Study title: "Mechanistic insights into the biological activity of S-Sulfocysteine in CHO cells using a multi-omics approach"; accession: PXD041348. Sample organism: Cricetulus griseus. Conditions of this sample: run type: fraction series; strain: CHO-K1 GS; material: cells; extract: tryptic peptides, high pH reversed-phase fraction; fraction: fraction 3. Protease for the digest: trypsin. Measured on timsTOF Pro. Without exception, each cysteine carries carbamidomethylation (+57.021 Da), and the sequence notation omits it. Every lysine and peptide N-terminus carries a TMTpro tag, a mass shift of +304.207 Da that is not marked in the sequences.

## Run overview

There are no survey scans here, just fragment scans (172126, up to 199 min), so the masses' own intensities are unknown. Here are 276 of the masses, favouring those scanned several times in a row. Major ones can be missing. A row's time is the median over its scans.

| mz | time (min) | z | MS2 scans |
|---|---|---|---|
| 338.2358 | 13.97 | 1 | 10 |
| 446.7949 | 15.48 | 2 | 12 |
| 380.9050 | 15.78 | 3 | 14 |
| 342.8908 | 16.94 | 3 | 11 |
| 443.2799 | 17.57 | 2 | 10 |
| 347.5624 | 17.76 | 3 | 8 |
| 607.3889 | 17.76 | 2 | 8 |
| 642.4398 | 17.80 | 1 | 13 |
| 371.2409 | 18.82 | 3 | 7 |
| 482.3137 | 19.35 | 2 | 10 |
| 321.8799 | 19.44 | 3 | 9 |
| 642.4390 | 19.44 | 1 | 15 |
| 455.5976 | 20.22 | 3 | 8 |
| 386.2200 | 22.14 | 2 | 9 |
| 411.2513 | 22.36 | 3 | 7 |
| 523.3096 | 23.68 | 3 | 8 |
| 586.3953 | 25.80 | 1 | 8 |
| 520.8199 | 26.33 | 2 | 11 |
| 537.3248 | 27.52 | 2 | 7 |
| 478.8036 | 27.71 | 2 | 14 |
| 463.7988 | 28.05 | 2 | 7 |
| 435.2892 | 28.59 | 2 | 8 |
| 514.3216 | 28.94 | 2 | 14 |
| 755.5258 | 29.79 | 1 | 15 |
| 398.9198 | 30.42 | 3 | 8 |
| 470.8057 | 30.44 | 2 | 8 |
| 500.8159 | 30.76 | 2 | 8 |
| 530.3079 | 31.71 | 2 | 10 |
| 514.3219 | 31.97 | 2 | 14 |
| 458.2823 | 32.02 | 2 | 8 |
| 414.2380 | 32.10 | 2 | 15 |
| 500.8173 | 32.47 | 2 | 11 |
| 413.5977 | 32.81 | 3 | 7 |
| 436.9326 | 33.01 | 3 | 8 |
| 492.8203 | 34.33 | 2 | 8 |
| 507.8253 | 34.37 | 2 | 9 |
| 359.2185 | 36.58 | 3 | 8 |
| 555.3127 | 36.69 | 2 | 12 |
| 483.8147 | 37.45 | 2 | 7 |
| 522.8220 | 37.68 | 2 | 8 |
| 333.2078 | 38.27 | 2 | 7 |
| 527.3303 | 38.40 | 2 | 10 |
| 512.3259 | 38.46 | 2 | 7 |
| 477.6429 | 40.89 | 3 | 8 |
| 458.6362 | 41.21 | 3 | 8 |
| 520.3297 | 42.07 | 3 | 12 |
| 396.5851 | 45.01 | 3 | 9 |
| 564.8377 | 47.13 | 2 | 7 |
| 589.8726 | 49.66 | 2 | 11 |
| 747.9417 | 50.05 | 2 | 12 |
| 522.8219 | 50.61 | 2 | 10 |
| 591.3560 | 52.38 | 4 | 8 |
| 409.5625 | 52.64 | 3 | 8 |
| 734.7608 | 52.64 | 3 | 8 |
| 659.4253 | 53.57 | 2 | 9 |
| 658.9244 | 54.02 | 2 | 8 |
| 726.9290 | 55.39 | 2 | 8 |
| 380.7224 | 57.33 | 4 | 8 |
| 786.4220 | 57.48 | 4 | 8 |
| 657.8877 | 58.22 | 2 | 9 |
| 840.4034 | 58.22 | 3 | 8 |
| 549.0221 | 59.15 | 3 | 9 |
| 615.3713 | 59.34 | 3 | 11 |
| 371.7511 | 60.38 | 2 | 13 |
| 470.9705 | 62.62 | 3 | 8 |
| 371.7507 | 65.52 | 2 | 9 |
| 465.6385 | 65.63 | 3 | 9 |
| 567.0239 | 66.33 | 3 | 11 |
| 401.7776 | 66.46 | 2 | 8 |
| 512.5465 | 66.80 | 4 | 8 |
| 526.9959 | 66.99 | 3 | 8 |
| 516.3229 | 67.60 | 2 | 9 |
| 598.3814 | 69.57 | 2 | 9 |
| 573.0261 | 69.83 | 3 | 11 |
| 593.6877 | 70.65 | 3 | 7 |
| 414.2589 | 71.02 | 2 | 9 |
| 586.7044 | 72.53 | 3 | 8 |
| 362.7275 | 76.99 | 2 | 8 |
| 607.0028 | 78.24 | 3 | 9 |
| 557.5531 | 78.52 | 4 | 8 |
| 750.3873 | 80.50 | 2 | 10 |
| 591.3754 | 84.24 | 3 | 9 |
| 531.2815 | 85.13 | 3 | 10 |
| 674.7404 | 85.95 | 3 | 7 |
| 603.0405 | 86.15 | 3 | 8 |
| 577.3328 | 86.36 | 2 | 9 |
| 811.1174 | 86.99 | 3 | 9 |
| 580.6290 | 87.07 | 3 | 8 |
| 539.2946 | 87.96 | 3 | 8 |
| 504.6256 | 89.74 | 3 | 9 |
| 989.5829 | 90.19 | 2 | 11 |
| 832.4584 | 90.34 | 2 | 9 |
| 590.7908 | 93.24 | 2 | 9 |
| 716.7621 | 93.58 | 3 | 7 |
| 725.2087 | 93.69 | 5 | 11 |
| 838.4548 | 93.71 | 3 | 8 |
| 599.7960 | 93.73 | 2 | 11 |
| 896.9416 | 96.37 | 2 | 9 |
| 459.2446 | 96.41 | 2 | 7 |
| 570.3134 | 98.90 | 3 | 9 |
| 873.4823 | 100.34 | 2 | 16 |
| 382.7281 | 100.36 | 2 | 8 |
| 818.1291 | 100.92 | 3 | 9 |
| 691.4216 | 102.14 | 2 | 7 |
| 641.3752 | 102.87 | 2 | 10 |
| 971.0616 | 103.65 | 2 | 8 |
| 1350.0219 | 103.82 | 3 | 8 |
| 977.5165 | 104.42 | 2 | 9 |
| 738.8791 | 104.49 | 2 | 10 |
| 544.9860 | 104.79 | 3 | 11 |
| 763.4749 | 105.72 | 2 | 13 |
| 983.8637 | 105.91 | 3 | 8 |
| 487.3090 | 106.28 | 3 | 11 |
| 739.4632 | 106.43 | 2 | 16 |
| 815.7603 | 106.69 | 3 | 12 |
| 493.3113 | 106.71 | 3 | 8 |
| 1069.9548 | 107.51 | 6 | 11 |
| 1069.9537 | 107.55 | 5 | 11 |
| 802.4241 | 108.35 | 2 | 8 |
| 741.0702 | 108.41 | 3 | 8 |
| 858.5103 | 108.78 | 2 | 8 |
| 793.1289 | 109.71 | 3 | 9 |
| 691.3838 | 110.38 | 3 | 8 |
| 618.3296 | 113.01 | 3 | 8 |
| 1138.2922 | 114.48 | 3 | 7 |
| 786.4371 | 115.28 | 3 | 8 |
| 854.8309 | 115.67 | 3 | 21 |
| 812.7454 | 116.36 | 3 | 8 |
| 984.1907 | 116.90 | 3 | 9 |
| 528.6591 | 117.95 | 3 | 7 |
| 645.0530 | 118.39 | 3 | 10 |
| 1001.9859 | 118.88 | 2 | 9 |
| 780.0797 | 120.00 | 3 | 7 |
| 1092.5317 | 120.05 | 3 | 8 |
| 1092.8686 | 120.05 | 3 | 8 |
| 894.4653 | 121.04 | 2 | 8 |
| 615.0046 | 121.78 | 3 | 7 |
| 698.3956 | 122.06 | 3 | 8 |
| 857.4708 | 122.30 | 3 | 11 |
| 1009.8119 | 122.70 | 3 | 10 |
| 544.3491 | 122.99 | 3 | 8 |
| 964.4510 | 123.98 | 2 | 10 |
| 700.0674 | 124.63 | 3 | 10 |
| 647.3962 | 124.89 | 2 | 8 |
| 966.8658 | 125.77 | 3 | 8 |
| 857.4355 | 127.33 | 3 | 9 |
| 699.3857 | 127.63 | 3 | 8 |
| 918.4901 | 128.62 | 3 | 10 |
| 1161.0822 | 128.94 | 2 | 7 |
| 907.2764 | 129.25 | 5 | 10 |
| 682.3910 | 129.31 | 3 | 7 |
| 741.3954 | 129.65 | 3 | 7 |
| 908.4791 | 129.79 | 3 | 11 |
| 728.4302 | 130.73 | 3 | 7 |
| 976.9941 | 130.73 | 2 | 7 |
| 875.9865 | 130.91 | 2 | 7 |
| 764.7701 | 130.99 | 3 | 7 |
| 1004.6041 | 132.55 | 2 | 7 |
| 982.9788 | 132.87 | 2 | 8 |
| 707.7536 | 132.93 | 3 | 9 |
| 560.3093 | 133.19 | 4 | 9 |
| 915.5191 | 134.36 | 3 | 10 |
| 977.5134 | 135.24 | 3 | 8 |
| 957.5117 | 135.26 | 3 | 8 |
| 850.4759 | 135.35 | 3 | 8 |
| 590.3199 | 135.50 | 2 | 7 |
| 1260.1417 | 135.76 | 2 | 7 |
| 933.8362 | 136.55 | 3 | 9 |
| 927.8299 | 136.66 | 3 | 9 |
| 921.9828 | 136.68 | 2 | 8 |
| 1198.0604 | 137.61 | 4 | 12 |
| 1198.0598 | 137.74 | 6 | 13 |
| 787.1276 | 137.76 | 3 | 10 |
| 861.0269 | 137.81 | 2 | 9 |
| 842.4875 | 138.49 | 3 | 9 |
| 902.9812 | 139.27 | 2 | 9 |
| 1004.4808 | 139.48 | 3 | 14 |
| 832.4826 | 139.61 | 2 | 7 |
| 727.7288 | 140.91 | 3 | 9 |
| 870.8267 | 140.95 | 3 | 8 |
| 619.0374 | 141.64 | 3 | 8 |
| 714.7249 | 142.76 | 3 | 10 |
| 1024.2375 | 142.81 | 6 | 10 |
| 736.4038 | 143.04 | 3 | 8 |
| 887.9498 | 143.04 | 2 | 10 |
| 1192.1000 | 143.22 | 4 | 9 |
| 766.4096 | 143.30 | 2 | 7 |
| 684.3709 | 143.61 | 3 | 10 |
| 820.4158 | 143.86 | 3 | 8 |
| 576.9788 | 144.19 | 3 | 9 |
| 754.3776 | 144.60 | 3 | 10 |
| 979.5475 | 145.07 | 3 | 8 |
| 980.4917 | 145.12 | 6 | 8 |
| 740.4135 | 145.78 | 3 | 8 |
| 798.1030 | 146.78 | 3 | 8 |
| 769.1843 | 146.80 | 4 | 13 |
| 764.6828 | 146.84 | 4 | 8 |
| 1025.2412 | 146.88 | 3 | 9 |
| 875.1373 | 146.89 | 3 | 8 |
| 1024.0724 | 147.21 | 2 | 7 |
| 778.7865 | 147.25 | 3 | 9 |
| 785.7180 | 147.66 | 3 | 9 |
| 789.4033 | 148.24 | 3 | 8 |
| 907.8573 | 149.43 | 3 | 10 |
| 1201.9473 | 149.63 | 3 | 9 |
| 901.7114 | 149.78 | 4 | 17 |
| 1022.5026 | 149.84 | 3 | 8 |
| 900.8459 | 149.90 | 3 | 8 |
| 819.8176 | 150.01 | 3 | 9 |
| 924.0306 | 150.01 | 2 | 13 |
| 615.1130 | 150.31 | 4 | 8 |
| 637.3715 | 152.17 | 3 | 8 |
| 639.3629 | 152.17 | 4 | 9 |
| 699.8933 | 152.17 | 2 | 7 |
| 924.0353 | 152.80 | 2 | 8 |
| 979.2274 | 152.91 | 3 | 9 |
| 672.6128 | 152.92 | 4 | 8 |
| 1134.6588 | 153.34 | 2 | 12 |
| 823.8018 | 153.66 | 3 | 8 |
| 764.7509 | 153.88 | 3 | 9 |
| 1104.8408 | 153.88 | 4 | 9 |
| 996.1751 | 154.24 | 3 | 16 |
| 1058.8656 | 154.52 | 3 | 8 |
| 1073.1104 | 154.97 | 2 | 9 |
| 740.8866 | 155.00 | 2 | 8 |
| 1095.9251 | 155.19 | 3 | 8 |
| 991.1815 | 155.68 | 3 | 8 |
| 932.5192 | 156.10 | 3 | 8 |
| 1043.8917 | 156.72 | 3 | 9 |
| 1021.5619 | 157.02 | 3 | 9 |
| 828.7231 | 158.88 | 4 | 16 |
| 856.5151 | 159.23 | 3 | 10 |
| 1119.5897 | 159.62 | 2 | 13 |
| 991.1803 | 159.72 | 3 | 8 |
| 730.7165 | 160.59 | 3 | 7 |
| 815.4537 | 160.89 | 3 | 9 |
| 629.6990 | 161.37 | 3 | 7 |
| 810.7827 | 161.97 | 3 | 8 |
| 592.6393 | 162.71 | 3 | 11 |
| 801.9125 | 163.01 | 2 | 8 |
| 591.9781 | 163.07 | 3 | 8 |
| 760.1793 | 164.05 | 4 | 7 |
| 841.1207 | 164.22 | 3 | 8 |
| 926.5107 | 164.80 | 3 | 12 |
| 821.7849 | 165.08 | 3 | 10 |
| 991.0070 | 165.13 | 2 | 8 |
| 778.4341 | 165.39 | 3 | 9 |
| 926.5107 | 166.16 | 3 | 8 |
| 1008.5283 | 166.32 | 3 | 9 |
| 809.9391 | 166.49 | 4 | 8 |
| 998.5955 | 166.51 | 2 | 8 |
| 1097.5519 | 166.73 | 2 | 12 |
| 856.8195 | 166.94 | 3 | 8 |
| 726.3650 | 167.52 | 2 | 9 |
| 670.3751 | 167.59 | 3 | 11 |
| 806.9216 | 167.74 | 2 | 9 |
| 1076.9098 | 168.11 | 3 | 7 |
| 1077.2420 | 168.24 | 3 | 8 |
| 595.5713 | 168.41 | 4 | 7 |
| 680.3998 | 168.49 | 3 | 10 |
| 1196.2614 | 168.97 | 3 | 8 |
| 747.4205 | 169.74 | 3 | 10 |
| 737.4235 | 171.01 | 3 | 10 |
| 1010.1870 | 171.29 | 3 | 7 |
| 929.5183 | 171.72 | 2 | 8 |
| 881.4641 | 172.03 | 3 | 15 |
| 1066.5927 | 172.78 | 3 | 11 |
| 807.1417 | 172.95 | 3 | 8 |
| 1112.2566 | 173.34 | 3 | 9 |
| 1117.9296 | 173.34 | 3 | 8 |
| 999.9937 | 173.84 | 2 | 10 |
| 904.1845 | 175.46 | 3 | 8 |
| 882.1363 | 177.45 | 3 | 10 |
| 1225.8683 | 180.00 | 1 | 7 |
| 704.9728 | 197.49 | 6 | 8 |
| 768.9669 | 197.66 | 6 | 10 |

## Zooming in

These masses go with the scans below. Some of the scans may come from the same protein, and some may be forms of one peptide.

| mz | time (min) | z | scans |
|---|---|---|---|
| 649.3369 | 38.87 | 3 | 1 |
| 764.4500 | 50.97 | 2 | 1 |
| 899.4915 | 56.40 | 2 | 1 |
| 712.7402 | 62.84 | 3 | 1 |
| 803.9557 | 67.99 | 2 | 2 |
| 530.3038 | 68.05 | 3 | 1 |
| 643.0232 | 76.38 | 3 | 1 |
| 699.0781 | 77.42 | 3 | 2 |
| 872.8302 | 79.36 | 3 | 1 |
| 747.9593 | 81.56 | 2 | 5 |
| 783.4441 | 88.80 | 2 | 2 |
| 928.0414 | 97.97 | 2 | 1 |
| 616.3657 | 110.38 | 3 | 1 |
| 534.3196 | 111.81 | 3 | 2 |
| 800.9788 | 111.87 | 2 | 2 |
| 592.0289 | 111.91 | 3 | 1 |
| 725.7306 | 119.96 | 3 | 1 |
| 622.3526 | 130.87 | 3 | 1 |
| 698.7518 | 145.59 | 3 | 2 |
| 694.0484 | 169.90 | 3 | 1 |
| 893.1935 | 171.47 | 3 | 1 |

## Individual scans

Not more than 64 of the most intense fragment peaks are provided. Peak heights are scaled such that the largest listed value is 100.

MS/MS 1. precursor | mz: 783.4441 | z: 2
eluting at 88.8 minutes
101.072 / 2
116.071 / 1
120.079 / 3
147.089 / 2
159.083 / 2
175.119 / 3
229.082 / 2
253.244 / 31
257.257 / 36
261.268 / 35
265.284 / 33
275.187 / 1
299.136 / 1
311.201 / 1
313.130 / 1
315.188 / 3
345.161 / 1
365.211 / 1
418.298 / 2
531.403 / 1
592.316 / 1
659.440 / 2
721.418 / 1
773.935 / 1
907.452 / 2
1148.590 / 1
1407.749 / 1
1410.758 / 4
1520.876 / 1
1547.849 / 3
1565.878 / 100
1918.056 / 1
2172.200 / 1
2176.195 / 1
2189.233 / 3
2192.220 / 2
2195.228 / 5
Annotated peaks:
| m/z | ion |
|---|---|
| 1565.878 | precursor |
| 175.119 | y1 |
| 418.298 | b1 |
| 101.072 | immonium Q |
| 907.452 | y9 |
| 659.440 | b3 |
| 1148.590 | y11 |
Candidates: {"LLQVETASSSAR": "probable"}

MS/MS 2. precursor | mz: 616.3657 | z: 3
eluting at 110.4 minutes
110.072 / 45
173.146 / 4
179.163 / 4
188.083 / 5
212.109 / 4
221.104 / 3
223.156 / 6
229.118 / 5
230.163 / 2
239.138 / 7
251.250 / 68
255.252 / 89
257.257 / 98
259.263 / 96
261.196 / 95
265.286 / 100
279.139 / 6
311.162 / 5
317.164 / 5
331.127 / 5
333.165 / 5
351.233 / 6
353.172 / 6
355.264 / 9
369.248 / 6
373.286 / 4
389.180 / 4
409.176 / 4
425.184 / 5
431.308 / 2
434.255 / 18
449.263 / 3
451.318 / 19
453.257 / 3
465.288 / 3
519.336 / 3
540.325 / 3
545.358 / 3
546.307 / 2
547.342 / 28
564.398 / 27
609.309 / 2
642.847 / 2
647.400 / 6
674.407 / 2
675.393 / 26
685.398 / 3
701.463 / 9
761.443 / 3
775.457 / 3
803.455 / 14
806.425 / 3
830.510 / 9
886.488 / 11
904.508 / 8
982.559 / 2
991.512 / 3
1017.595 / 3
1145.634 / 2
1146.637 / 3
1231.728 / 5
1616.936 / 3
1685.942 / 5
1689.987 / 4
Annotated peaks:
| m/z | ion |
|---|---|
| 110.072 | immonium H |
| 547.342 | b2 |
| 564.398 | y2 |
| 675.393 | b3 |
| 451.318 | y1 |
| 434.255 | b1 |
| 803.455 | b4 |
| 886.488 | b5-18 |
| 701.463 | y3 |
| 830.510 | y4 |
| 904.508 | b5 |
| 647.400 | a3 |
| 351.233 | y3^2+ |
| 1146.637 | b7 |
| 519.336 | a2 |
| 775.457 | a4 |
| 1017.595 | b6 |
Candidates: {"ELQQTLEHLK": "confident"}

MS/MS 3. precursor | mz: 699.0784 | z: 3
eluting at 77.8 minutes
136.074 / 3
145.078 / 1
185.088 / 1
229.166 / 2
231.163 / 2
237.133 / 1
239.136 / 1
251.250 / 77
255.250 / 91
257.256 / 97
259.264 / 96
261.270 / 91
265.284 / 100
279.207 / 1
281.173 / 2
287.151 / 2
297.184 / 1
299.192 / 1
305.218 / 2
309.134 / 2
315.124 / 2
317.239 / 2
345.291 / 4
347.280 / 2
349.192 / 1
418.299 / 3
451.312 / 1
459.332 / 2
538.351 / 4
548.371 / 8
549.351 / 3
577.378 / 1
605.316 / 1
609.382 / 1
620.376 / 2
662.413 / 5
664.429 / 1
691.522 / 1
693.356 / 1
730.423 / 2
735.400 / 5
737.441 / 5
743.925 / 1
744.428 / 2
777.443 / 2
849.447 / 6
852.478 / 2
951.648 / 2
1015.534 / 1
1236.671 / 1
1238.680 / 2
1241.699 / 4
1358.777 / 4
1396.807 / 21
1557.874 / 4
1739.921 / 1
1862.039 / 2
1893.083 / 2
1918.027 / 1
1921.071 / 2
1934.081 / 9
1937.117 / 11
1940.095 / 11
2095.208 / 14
Annotated peaks:
| m/z | ion |
|---|---|
| 2095.208 | precursor |
| 735.400 | b7-17^2+ |
| 737.441 | y4 |
| 1358.777 | b6 |
| 538.351 | y2 |
| 1557.874 | b8 |
| 136.074 | immonium Y |
| 951.648 | b3 |
| 852.478 | y5 |
| 609.382 | y3 |
| 1015.534 | y6 |
| 451.312 | y1 |
| 743.925 | b7^2+ |
Candidates: {"KLTEYDQASK": "probable"}
Likely co-fragmented peptide: IMADNPK/2 at m/z 698.91, with y2 548.371, b3 620.376, y3 662.413, y4 777.443, b5 849.447

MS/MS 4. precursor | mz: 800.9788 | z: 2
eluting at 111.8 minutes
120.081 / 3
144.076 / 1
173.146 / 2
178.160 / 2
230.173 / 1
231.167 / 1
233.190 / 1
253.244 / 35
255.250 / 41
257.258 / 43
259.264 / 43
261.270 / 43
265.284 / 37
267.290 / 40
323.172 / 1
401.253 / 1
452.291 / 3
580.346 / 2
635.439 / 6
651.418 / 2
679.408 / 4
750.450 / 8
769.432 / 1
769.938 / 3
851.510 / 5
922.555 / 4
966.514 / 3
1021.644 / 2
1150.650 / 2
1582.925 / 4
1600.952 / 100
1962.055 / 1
Annotated peaks:
| m/z | ion |
|---|---|
| 1600.952 | precursor |
| 750.450 | b4 |
| 635.439 | y3 |
| 851.510 | b5 |
| 679.408 | b3 |
| 922.555 | y6 |
| 120.081 | immonium F |
| 966.514 | b6 |
| 452.291 | b1 |
| 1150.650 | b8 |
| 580.346 | b2 |
| 651.418 | a3 |
Candidates: {"FQVATDALK": "probable"}

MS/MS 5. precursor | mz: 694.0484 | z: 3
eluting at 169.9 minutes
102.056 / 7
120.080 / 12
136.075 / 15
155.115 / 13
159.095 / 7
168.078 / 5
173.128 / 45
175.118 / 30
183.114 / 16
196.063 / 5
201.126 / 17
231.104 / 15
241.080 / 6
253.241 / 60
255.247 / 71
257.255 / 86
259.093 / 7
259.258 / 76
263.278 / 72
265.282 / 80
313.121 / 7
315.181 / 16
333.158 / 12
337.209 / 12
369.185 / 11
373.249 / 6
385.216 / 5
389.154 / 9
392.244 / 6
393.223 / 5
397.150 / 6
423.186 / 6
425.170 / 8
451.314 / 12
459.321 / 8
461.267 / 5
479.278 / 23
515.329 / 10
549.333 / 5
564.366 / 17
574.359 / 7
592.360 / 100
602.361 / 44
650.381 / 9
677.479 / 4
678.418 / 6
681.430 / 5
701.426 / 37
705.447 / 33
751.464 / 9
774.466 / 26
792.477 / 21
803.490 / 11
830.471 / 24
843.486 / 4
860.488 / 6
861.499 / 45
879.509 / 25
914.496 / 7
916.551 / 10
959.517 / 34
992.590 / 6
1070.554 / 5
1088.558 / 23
Annotated peaks:
| m/z | ion |
|---|---|
| 592.360 | b3 |
| 861.499 | b6-18 |
| 602.361 | y5 |
| 701.426 | y6 |
| 959.517 | y8 |
| 705.447 | b4 |
| 175.118 | y1 |
| 774.466 | b5-18 |
| 879.509 | b6 |
| 830.471 | y7 |
| 1088.558 | y9 |
| 479.278 | b2 |
| 792.477 | b5 |
| 564.366 | a3 |
| 515.329 | y4 |
| 102.056 | immonium E |
| 574.359 | b3-18 |
| 992.590 | b7 |
| 392.244 | b1 |
| 461.267 | b2-18 |
| 1070.554 | y9-18 |
| 385.216 | y3-17 |
Candidates: {"SSLISSLEEEVSILNR": "confident"}

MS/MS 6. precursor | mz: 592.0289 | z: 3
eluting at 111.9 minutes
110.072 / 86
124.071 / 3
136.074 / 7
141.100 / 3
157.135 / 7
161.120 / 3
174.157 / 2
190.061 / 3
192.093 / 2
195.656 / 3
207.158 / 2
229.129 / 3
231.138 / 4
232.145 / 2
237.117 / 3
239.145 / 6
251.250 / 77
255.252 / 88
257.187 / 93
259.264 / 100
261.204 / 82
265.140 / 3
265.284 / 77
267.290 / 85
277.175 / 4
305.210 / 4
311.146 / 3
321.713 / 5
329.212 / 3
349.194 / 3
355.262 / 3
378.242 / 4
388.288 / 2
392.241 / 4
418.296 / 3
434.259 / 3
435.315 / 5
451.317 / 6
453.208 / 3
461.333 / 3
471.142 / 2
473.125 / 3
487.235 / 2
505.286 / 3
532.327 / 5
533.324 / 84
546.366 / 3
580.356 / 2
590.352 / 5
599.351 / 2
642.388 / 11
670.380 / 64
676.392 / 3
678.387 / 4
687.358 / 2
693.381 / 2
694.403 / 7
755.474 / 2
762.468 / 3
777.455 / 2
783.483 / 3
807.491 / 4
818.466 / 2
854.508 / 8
Annotated peaks:
| m/z | ion |
|---|---|
| 110.072 | immonium H |
| 533.324 | b2 |
| 670.380 | b3 |
| 642.388 | a3 |
| 854.508 | b5 |
| 694.403 | y3 |
| 451.317 | y1 |
| 807.491 | y4 |
| 392.241 | b4^2+ |
| 676.392 | y3-18 |
| 418.296 | b1 |
| 783.483 | b4 |
| 580.356 | y2 |
| 755.474 | a4 |
Candidates: {"IDHLALLNEK": "confident"}

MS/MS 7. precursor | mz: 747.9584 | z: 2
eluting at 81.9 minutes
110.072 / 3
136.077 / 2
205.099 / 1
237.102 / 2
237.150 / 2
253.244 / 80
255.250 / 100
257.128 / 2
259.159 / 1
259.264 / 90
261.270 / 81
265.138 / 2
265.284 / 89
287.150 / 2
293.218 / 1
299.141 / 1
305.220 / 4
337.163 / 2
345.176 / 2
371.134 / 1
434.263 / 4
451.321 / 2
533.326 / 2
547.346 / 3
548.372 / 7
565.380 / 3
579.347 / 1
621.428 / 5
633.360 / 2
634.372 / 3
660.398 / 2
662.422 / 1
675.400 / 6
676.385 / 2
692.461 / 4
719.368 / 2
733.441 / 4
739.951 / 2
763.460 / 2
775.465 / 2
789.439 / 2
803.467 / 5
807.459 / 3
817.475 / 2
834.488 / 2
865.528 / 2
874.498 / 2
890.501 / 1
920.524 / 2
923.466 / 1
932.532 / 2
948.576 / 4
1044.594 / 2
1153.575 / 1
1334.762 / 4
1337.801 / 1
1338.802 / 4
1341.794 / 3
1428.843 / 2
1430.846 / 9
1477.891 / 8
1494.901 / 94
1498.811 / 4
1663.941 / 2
Annotated peaks:
| m/z | ion |
|---|---|
| 675.400 | b3 |
| 803.467 | b4 |
| 621.428 | y3 |
| 948.576 | y6 |
| 434.263 | b1 |
| 692.461 | y4 |
| 547.346 | b2 |
| 874.498 | b5 |
| 1044.594 | b7 |
| 775.465 | a4 |
| 451.321 | y1 |
Candidates: {"ELQQAGLK": "probable"}

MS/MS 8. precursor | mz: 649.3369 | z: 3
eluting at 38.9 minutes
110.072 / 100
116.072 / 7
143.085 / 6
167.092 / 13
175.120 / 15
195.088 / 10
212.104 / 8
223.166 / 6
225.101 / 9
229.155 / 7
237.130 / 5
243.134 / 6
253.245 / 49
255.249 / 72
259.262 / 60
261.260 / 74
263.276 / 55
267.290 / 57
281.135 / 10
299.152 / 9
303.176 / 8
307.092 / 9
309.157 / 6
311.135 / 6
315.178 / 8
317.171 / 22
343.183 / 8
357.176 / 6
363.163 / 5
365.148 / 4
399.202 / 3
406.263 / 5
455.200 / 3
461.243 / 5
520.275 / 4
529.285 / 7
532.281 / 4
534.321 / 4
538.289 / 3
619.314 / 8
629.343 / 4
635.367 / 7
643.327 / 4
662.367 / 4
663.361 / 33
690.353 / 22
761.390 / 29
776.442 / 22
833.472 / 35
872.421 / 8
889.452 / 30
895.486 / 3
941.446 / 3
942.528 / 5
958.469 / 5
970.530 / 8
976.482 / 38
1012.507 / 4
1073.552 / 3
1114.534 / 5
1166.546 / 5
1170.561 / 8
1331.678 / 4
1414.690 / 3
Annotated peaks:
| m/z | ion |
|---|---|
| 110.072 | immonium H |
| 976.482 | y10 |
| 833.472 | b5 |
| 663.361 | b3 |
| 889.452 | y9 |
| 761.390 | y8 |
| 690.353 | y7 |
| 776.442 | b4 |
| 175.120 | y1 |
| 167.092 | int(GH-28) |
| 195.088 | int(GH) |
| 303.176 | y2 |
| 619.314 | y6 |
| 872.421 | y9-17 |
| 970.530 | b6 |
| 1170.561 | y12 |
| 635.367 | a3 |
| 529.285 | b7^2+ |
| 243.134 | int(EL) |
| 406.263 | b1 |
| 461.243 | y4 |
| 958.469 | y10-18 |
| 942.528 | a6 |
| 520.275 | b7-18^2+ |
| 643.327 | precursor-18^3+ |
| 532.281 | y5 |
| 534.321 | b2 |
Candidates: {"TQELGHSQAASASAQR": "confident"}

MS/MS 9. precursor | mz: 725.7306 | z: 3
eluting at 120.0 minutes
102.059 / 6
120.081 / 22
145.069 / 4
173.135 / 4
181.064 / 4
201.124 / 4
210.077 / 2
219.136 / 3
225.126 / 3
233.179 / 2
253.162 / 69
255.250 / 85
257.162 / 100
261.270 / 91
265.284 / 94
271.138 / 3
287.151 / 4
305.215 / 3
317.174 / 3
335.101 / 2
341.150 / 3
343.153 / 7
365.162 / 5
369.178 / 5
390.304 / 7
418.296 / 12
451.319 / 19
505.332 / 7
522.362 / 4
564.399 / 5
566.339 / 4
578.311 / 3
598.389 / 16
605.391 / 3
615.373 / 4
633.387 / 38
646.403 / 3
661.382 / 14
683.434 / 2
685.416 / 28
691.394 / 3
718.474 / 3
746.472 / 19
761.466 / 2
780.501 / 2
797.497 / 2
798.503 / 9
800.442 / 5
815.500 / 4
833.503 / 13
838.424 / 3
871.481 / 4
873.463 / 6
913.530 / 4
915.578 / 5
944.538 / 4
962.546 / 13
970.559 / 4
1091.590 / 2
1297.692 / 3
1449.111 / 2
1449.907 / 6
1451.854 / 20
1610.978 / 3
Annotated peaks:
| m/z | ion |
|---|---|
| 633.387 | b3 |
| 685.416 | y3 |
| 120.081 | immonium F |
| 746.472 | b4 |
| 451.319 | y1 |
| 598.389 | y2 |
| 833.503 | b5 |
| 962.546 | b6 |
| 418.296 | b1 |
| 798.503 | y4 |
| 390.304 | a1 |
| 505.332 | b2 |
| 815.500 | b5-18 |
| 944.538 | b6-18 |
| 970.559 | y6 |
| 615.373 | b3-18 |
| 913.530 | y5 |
| 605.391 | a3 |
| 718.474 | a4 |
| 305.215 | whole tag |
| 1091.590 | b7 |
Candidates: {"ISQLSEENGDLSFK": "confident"}

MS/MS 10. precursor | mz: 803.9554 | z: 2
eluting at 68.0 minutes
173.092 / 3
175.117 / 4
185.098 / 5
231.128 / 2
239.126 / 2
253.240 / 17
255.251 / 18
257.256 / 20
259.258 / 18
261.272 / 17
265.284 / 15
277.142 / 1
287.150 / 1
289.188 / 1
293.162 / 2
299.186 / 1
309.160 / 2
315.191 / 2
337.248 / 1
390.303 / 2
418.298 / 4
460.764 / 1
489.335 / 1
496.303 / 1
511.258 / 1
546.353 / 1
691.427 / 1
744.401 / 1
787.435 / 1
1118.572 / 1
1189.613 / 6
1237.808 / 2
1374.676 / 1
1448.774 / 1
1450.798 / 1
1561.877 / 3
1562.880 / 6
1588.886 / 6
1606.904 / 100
Annotated peaks:
| m/z | ion |
|---|---|
| 1606.904 | precursor |
| 1189.613 | y13 |
| 418.298 | b1 |
| 175.117 | y1 |
| 390.303 | a1 |
| 1118.572 | y12 |
| 744.401 | y8 |
| 489.335 | b2 |
| 691.427 | b4 |
Candidates: {"IATTTAGAATATPR": "probable"}

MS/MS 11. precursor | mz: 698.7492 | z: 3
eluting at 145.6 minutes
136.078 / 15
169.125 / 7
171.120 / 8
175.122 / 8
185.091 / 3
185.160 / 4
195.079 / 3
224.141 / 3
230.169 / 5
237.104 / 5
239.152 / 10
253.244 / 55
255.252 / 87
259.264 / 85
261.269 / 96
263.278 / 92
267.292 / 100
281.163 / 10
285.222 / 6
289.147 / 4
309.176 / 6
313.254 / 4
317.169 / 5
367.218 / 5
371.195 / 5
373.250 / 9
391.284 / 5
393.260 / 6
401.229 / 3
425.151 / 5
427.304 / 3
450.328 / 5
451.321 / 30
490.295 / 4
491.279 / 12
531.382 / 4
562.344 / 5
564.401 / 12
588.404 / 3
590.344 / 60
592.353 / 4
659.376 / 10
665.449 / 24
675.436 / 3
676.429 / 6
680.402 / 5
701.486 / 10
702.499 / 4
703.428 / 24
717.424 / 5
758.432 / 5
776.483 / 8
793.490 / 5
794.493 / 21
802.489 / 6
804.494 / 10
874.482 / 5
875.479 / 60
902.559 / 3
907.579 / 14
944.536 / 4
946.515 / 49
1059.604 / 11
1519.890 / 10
Annotated peaks:
| m/z | ion |
|---|---|
| 875.479 | b6 |
| 590.344 | b3 |
| 946.515 | b7 |
| 451.321 | y1 |
| 703.428 | b4 |
| 665.449 | y3 |
| 794.493 | y4 |
| 907.579 | y5 |
| 564.401 | y2 |
| 491.279 | b2 |
| 1059.604 | b8 |
| 659.376 | y9-17^2+ |
| 776.483 | y4-18 |
| 802.489 | y12^2+ |
| 793.490 | y12-18^2+ |
| 371.195 | int(QLE) |
| 562.344 | a3 |
| 675.436 | a4 |
Candidates: {"GEVLGDALQLETLK": "confident"}

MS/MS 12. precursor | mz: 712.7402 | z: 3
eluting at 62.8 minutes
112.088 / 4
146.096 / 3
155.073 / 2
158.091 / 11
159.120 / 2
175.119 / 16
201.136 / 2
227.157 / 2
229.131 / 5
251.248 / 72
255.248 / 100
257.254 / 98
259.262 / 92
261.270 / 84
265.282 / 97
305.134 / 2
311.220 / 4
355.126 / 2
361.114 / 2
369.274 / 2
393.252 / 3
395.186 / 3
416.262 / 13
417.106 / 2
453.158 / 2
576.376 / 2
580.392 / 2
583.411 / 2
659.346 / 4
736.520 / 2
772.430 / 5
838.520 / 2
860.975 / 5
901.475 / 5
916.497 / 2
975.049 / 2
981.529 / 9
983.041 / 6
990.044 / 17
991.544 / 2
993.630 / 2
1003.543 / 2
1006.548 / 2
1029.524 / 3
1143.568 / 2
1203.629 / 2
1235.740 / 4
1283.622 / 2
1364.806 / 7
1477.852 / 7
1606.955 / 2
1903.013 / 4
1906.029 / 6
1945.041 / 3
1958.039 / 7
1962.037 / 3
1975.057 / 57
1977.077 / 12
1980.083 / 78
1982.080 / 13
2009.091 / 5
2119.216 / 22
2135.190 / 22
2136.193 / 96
Annotated peaks:
| m/z | ion |
|---|---|
| 2136.193 | precursor |
| 175.119 | y1 |
| 416.262 | y3 |
| 158.091 | y1-17 |
| 1477.852 | b7 |
| 860.975 | b9^2+ |
| 772.430 | y6 |
| 901.475 | y7 |
| 112.088 | immonium R-17 |
| 1235.740 | b5 |
| 659.346 | y5 |
| 1945.041 | b11-17 |
| 1029.524 | y8 |
| 1143.568 | y9 |
| 993.630 | b3 |
| 916.497 | b10-17^2+ |
Candidates: {"KQQNQELQDQLR": "probable"}

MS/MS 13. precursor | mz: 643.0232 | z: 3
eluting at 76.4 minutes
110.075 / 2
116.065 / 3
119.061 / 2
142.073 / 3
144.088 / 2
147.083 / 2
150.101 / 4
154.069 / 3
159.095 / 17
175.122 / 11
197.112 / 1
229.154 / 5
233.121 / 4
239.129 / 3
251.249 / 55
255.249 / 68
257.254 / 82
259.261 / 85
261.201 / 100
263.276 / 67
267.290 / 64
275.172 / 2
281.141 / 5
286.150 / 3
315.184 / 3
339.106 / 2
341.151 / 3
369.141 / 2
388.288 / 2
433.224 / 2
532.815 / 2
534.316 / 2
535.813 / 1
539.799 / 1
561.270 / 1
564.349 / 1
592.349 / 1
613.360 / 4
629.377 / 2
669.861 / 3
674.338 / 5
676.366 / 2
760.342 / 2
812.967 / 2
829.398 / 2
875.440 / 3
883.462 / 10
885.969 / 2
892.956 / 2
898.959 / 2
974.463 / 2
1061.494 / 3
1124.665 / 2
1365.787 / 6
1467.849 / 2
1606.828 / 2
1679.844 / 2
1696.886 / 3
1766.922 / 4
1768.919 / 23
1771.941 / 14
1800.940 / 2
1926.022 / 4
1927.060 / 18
Annotated peaks:
| m/z | ion |
|---|---|
| 175.122 | y1 |
| 674.338 | y5 |
| 1061.494 | y8 |
| 286.150 | y2-17 |
| 534.316 | b4^2+ |
| 974.463 | y7 |
| 561.270 | y4 |
Candidates: {"KESNWLEEQR": "probable"}

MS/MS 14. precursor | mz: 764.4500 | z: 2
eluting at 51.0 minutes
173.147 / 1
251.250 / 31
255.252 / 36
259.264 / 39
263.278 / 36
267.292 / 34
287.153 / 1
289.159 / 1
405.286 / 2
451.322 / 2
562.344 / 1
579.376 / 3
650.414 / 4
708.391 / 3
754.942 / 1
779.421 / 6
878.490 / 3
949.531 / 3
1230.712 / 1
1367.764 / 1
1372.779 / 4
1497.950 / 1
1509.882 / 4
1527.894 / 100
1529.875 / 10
Annotated peaks:
| m/z | ion |
|---|---|
| 1527.894 | precursor |
| 779.421 | b5 |
| 650.414 | y3 |
| 949.531 | b7 |
| 878.490 | b6 |
| 579.376 | y2 |
| 708.391 | b4 |
| 451.322 | y1 |
| 405.286 | a1 |
| 562.344 | y2-17 |
Candidates: {"QSSTAVAQK": "probable"}

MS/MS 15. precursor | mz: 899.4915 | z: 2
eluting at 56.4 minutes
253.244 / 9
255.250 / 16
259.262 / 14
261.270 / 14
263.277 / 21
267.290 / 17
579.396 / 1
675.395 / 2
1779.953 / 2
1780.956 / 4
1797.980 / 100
Annotated peaks:
| m/z | ion |
|---|---|
| 1797.980 | precursor |
| 675.395 | b3 |
Candidates: {"LEQQCQQQK": "possible"}

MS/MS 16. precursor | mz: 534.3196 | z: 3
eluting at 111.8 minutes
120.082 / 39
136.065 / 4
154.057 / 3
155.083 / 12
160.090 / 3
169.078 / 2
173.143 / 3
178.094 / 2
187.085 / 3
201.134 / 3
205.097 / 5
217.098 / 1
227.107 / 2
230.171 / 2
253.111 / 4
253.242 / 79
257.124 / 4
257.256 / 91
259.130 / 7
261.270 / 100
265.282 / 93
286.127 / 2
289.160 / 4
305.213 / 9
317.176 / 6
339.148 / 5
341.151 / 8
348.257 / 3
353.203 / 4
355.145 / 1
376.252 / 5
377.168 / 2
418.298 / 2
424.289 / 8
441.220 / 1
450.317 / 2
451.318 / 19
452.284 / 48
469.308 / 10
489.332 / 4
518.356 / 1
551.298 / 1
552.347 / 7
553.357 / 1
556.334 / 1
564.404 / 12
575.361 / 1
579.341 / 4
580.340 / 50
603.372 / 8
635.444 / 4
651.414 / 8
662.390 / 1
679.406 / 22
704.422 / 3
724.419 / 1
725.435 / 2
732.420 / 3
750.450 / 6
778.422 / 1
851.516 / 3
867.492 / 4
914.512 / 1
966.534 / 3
Same neutral mass as scan 4, at another charge and at about the same time. The peaks in common include that scan's b1, b2, b3, b4, b6 and y3.
Annotated peaks:
| m/z | ion |
|---|---|
| 580.340 | b2 |
| 452.284 | b1 |
| 120.082 | immonium F |
| 679.406 | b3 |
| 451.318 | y1 |
| 564.404 | y2 |
| 305.213 | whole tag |
| 651.414 | a3 |
| 424.289 | a1 |
| 552.347 | a2 |
| 750.450 | b4 |
| 635.444 | y3 |
| 851.516 | y5 |
| 966.534 | b6 |
| 662.390 | b3-17 |
Candidates: {"FQVATDALK": "confident"}

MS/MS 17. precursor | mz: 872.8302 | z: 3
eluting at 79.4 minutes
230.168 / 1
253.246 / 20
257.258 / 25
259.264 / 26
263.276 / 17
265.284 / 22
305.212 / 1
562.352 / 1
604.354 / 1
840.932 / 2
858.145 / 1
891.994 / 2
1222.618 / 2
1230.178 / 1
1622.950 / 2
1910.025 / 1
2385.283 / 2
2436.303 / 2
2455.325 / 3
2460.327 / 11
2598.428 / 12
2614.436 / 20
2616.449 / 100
Annotated peaks:
| m/z | ion |
|---|---|
| 2616.449 | precursor |
| 1910.025 | b11 |
| 562.352 | b5^2+ |
| 604.354 | b3 |
| 305.212 | whole tag |
Candidates: {"AEVSKLEQQCQQQK": "possible"}

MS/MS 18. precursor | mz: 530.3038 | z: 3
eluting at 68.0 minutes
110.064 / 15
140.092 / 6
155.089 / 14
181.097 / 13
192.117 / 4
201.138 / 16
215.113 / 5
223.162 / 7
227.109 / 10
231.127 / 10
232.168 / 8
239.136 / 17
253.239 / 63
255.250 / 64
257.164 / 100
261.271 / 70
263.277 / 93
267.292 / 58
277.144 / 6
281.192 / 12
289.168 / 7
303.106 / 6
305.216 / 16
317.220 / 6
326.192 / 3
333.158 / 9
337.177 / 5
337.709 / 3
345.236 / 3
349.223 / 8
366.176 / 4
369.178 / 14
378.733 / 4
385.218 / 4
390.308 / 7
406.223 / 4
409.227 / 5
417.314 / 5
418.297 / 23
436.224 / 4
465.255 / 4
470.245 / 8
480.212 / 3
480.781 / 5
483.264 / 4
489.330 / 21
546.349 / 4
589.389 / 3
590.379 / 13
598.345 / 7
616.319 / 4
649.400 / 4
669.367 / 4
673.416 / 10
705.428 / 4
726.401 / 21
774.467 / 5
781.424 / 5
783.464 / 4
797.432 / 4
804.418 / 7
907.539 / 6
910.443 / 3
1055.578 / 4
Annotated peaks:
| m/z | ion |
|---|---|
| 418.297 | b1 |
| 489.330 | b2 |
| 726.401 | y8 |
| 305.216 | whole tag |
| 590.379 | b3 |
| 673.416 | b4-18 |
| 390.308 | a1 |
| 774.467 | b5-18 |
| 409.227 | y4-17 |
| 669.367 | y7 |
| 797.432 | y9 |
Candidates: {"IATTTAGAATAT(-h2o)PR": "unlikely", "IATTTAGAAT(-h2o)ATPR": "unlikely"}
The doubt is over which residue is modified.

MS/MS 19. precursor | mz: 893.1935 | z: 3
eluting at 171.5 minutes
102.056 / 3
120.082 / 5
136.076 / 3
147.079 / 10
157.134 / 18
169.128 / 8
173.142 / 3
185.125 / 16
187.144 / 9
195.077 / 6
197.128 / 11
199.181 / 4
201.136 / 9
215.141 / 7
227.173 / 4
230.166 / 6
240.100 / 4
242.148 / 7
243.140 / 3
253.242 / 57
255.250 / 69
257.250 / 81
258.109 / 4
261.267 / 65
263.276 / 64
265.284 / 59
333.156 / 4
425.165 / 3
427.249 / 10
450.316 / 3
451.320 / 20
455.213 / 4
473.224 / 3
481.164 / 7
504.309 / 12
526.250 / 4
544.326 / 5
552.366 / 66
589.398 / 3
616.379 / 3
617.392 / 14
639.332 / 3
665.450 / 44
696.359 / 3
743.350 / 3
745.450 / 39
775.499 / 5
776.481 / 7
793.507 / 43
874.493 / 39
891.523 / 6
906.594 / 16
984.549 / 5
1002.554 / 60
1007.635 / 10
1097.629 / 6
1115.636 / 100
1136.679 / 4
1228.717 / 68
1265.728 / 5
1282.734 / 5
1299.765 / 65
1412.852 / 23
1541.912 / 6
Annotated peaks:
| m/z | ion |
|---|---|
| 1115.636 | b7 |
| 1228.717 | b8 |
| 552.366 | y2 |
| 1299.765 | b9 |
| 1002.554 | b6 |
| 665.450 | y3 |
| 793.507 | y4 |
| 874.493 | b5 |
| 745.450 | b4 |
| 1412.852 | b10 |
| 451.320 | y1 |
| 906.594 | y5 |
| 617.392 | b3 |
| 504.309 | b2 |
| 1007.635 | y6 |
| 776.481 | y4-17 |
| 242.148 | int(QL) |
| 1097.629 | b7-18 |
| 1282.734 | b9-17 |
| 775.499 | y4-18 |
| 984.549 | b6-18 |
| 1265.728 | y8 |
| 1136.679 | y7 |
| 258.109 | int(QE) |
| 199.181 | int(LL-28) |
| 227.173 | int(LL) |
| 589.398 | a3 |
| 102.056 | immonium E |
| 473.224 | int(LEET) |
Candidates: {"AQLQEQLLALEETLQITK": "confident"}

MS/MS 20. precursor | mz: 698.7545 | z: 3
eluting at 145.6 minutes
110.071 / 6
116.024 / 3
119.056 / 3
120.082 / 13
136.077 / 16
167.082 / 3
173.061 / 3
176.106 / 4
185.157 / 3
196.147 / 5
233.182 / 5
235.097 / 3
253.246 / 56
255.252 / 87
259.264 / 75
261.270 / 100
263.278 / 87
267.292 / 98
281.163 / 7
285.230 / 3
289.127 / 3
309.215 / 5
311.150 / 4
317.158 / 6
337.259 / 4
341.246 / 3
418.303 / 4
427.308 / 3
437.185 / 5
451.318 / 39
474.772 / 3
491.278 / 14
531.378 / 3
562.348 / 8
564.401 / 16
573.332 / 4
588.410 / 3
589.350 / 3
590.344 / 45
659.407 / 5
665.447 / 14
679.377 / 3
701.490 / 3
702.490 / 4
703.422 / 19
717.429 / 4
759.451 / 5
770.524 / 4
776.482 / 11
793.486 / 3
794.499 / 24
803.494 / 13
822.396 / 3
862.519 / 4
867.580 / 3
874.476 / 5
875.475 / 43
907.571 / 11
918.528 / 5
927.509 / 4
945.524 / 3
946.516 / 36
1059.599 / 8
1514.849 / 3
Same precursor as scan 11 and at about the same time. Recurring here: scan 11's b6, b7, b8, y1, y2, y3, y4 and y5.
Annotated peaks:
| m/z | ion |
|---|---|
| 590.344 | b3 |
| 875.475 | b6 |
| 451.318 | y1 |
| 946.516 | b7 |
| 794.499 | y4 |
| 703.422 | b4 |
| 564.401 | y2 |
| 491.278 | b2 |
| 665.447 | y3 |
| 776.482 | y4-18 |
| 907.571 | y5 |
| 562.348 | a3 |
| 1059.599 | b8 |
| 793.486 | y12-18^2+ |
Candidates: {"GEVLGDALQLETLK": "probable"}

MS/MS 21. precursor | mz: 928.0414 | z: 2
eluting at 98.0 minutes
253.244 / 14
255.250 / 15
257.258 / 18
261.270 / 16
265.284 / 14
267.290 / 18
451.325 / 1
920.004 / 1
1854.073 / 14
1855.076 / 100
Annotated peaks:
| m/z | ion |
|---|---|
| 1855.076 | precursor |
| 451.325 | y1 |
Candidates: {"QQVEQLSSSLK": "possible"}

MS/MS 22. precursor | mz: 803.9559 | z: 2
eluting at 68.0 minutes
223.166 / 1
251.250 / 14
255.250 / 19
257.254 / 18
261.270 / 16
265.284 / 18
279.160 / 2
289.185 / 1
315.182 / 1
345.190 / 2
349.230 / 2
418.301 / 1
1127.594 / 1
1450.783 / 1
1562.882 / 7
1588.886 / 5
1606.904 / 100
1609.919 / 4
Annotated peaks:
| m/z | ion |
|---|---|
| 1606.904 | precursor |
| 418.301 | b1 |
Candidates: {"IATTTAGAATATPR": "possible"}

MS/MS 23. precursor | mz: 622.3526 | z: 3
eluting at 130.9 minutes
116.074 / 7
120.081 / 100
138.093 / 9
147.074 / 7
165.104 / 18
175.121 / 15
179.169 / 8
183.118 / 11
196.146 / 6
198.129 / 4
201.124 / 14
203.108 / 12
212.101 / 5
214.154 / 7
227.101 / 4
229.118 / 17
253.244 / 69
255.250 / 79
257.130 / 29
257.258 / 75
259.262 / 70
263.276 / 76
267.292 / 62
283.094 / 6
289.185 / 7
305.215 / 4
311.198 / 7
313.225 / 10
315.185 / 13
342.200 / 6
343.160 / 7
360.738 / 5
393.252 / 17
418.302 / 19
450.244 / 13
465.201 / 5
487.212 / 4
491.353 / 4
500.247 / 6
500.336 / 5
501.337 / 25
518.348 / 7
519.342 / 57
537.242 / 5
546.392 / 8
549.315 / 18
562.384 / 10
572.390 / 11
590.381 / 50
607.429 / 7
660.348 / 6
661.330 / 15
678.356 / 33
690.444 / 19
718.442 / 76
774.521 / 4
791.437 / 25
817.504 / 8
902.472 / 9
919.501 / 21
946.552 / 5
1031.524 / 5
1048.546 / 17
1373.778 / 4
Annotated peaks:
| m/z | ion |
|---|---|
| 120.081 | immonium F |
| 718.442 | b4 |
| 519.342 | b2 |
| 590.381 | b3 |
| 678.356 | y5 |
| 791.437 | y6 |
| 501.337 | b2-18 |
| 919.501 | y7 |
| 418.302 | b1 |
| 690.444 | a4 |
| 549.315 | y4 |
| 1048.546 | y8 |
| 229.118 | int(VE) |
| 175.121 | y1 |
| 661.330 | y5-17 |
| 201.124 | int(VE-28) |
| 450.244 | y3 |
| 562.384 | a3 |
| 902.472 | y7-17 |
| 817.504 | b5 |
| 660.348 | y5-18 |
| 342.200 | int(LEV) |
| 946.552 | b6 |
| 1031.524 | y8-17 |
| 491.353 | a2 |
| 305.215 | whole tag |
Candidates: {"LTAQVEQLEVFQR": "confident"}

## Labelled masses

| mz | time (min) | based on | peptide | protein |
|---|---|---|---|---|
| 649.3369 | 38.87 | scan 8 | TQELGHSQAASASAQR | Nuclear mitotic apparatus protein 1 (A0A8C2MUW6) |
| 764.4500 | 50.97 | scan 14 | QSSTAVAQK | Nuclear mitotic apparatus protein 1 (A0A8C2MUW6) |
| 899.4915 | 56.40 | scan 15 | LEQQCQQQK (uncertain) | Nuclear mitotic apparatus protein 1 (A0A8C2MUW6), if the peptide is right |
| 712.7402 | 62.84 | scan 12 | KQQNQELQDQLR | Nuclear mitotic apparatus protein 1 (A0A8C2MUW6) |
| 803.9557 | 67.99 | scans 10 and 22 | IATTTAGAATATPR | Nuclear mitotic apparatus protein 1 (A0A8C2MUW6) |
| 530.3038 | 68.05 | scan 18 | IATTTAGAATAT(-h2o)PR (only a guess) | Nuclear mitotic apparatus protein 1 (A0A8C2MUW6), if the peptide is right |
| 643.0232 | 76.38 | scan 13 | KESNWLEEQR | Nuclear mitotic apparatus protein 1 (A0A8C2MUW6) |
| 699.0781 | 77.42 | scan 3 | KLTEYDQASK | Nuclear mitotic apparatus protein 1 (A0A8C2MUW6) |
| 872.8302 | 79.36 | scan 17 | AEVSKLEQQCQQQK (uncertain) | Nuclear mitotic apparatus protein 1 (A0A8C2MUW6), if the peptide is right |
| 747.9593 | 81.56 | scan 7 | ELQQAGLK | Nuclear mitotic apparatus protein 1 (A0A8C2MUW6) |
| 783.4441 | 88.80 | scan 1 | LLQVETASSSAR | Nuclear mitotic apparatus protein 1 (A0A8C2MUW6) |
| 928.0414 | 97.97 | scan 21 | QQVEQLSSSLK (uncertain) | Nuclear mitotic apparatus protein 1 (A0A8C2MUW6), if the peptide is right |
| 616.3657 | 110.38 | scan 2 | ELQQTLEHLK | Nuclear mitotic apparatus protein 1 (A0A8C2MUW6) |
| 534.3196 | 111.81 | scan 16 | FQVATDALK | Nuclear mitotic apparatus protein 1 (A0A8C2MUW6) |
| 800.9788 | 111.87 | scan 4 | FQVATDALK | Nuclear mitotic apparatus protein 1 (A0A8C2MUW6) |
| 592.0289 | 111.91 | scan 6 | IDHLALLNEK | Nuclear mitotic apparatus protein 1 (A0A8C2MUW6) |
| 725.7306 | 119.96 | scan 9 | ISQLSEENGDLSFK | Nuclear mitotic apparatus protein 1 (A0A8C2MUW6) |
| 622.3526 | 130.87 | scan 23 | LTAQVEQLEVFQR | Nuclear mitotic apparatus protein 1 (A0A8C2MUW6) |
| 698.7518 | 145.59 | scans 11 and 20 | GEVLGDALQLETLK | Nuclear mitotic apparatus protein 1 (A0A8C2MUW6) |
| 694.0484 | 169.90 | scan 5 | SSLISSLEEEVSILNR | Nuclear mitotic apparatus protein 1 (A0A8C2MUW6) |
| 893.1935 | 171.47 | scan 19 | AQLQEQLLALEETLQITK | Nuclear mitotic apparatus protein 1 (A0A8C2MUW6) |

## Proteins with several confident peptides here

- Scans 1, 2, 3, 4, 5, 6, 7, 8, 9, 10, 11, 12, 13, 14, 16, 19, 20 and 23: 16 peptides of Nuclear mitotic apparatus protein 1 (A0A8C2MUW6). These scans cover residues 256-265, 311-324, 404-417, 693-710, 937-946, 1072-1081, 1175-1190, 1224-1239, 1271-1282, 1533-1545, 1557-1566, 1625-1636, 1658-1665, 1700-1708, 2024-2032 and 2090-2103 of its 2110 residues. Scans 15, 17, 18, 21 and 22 may belong here too.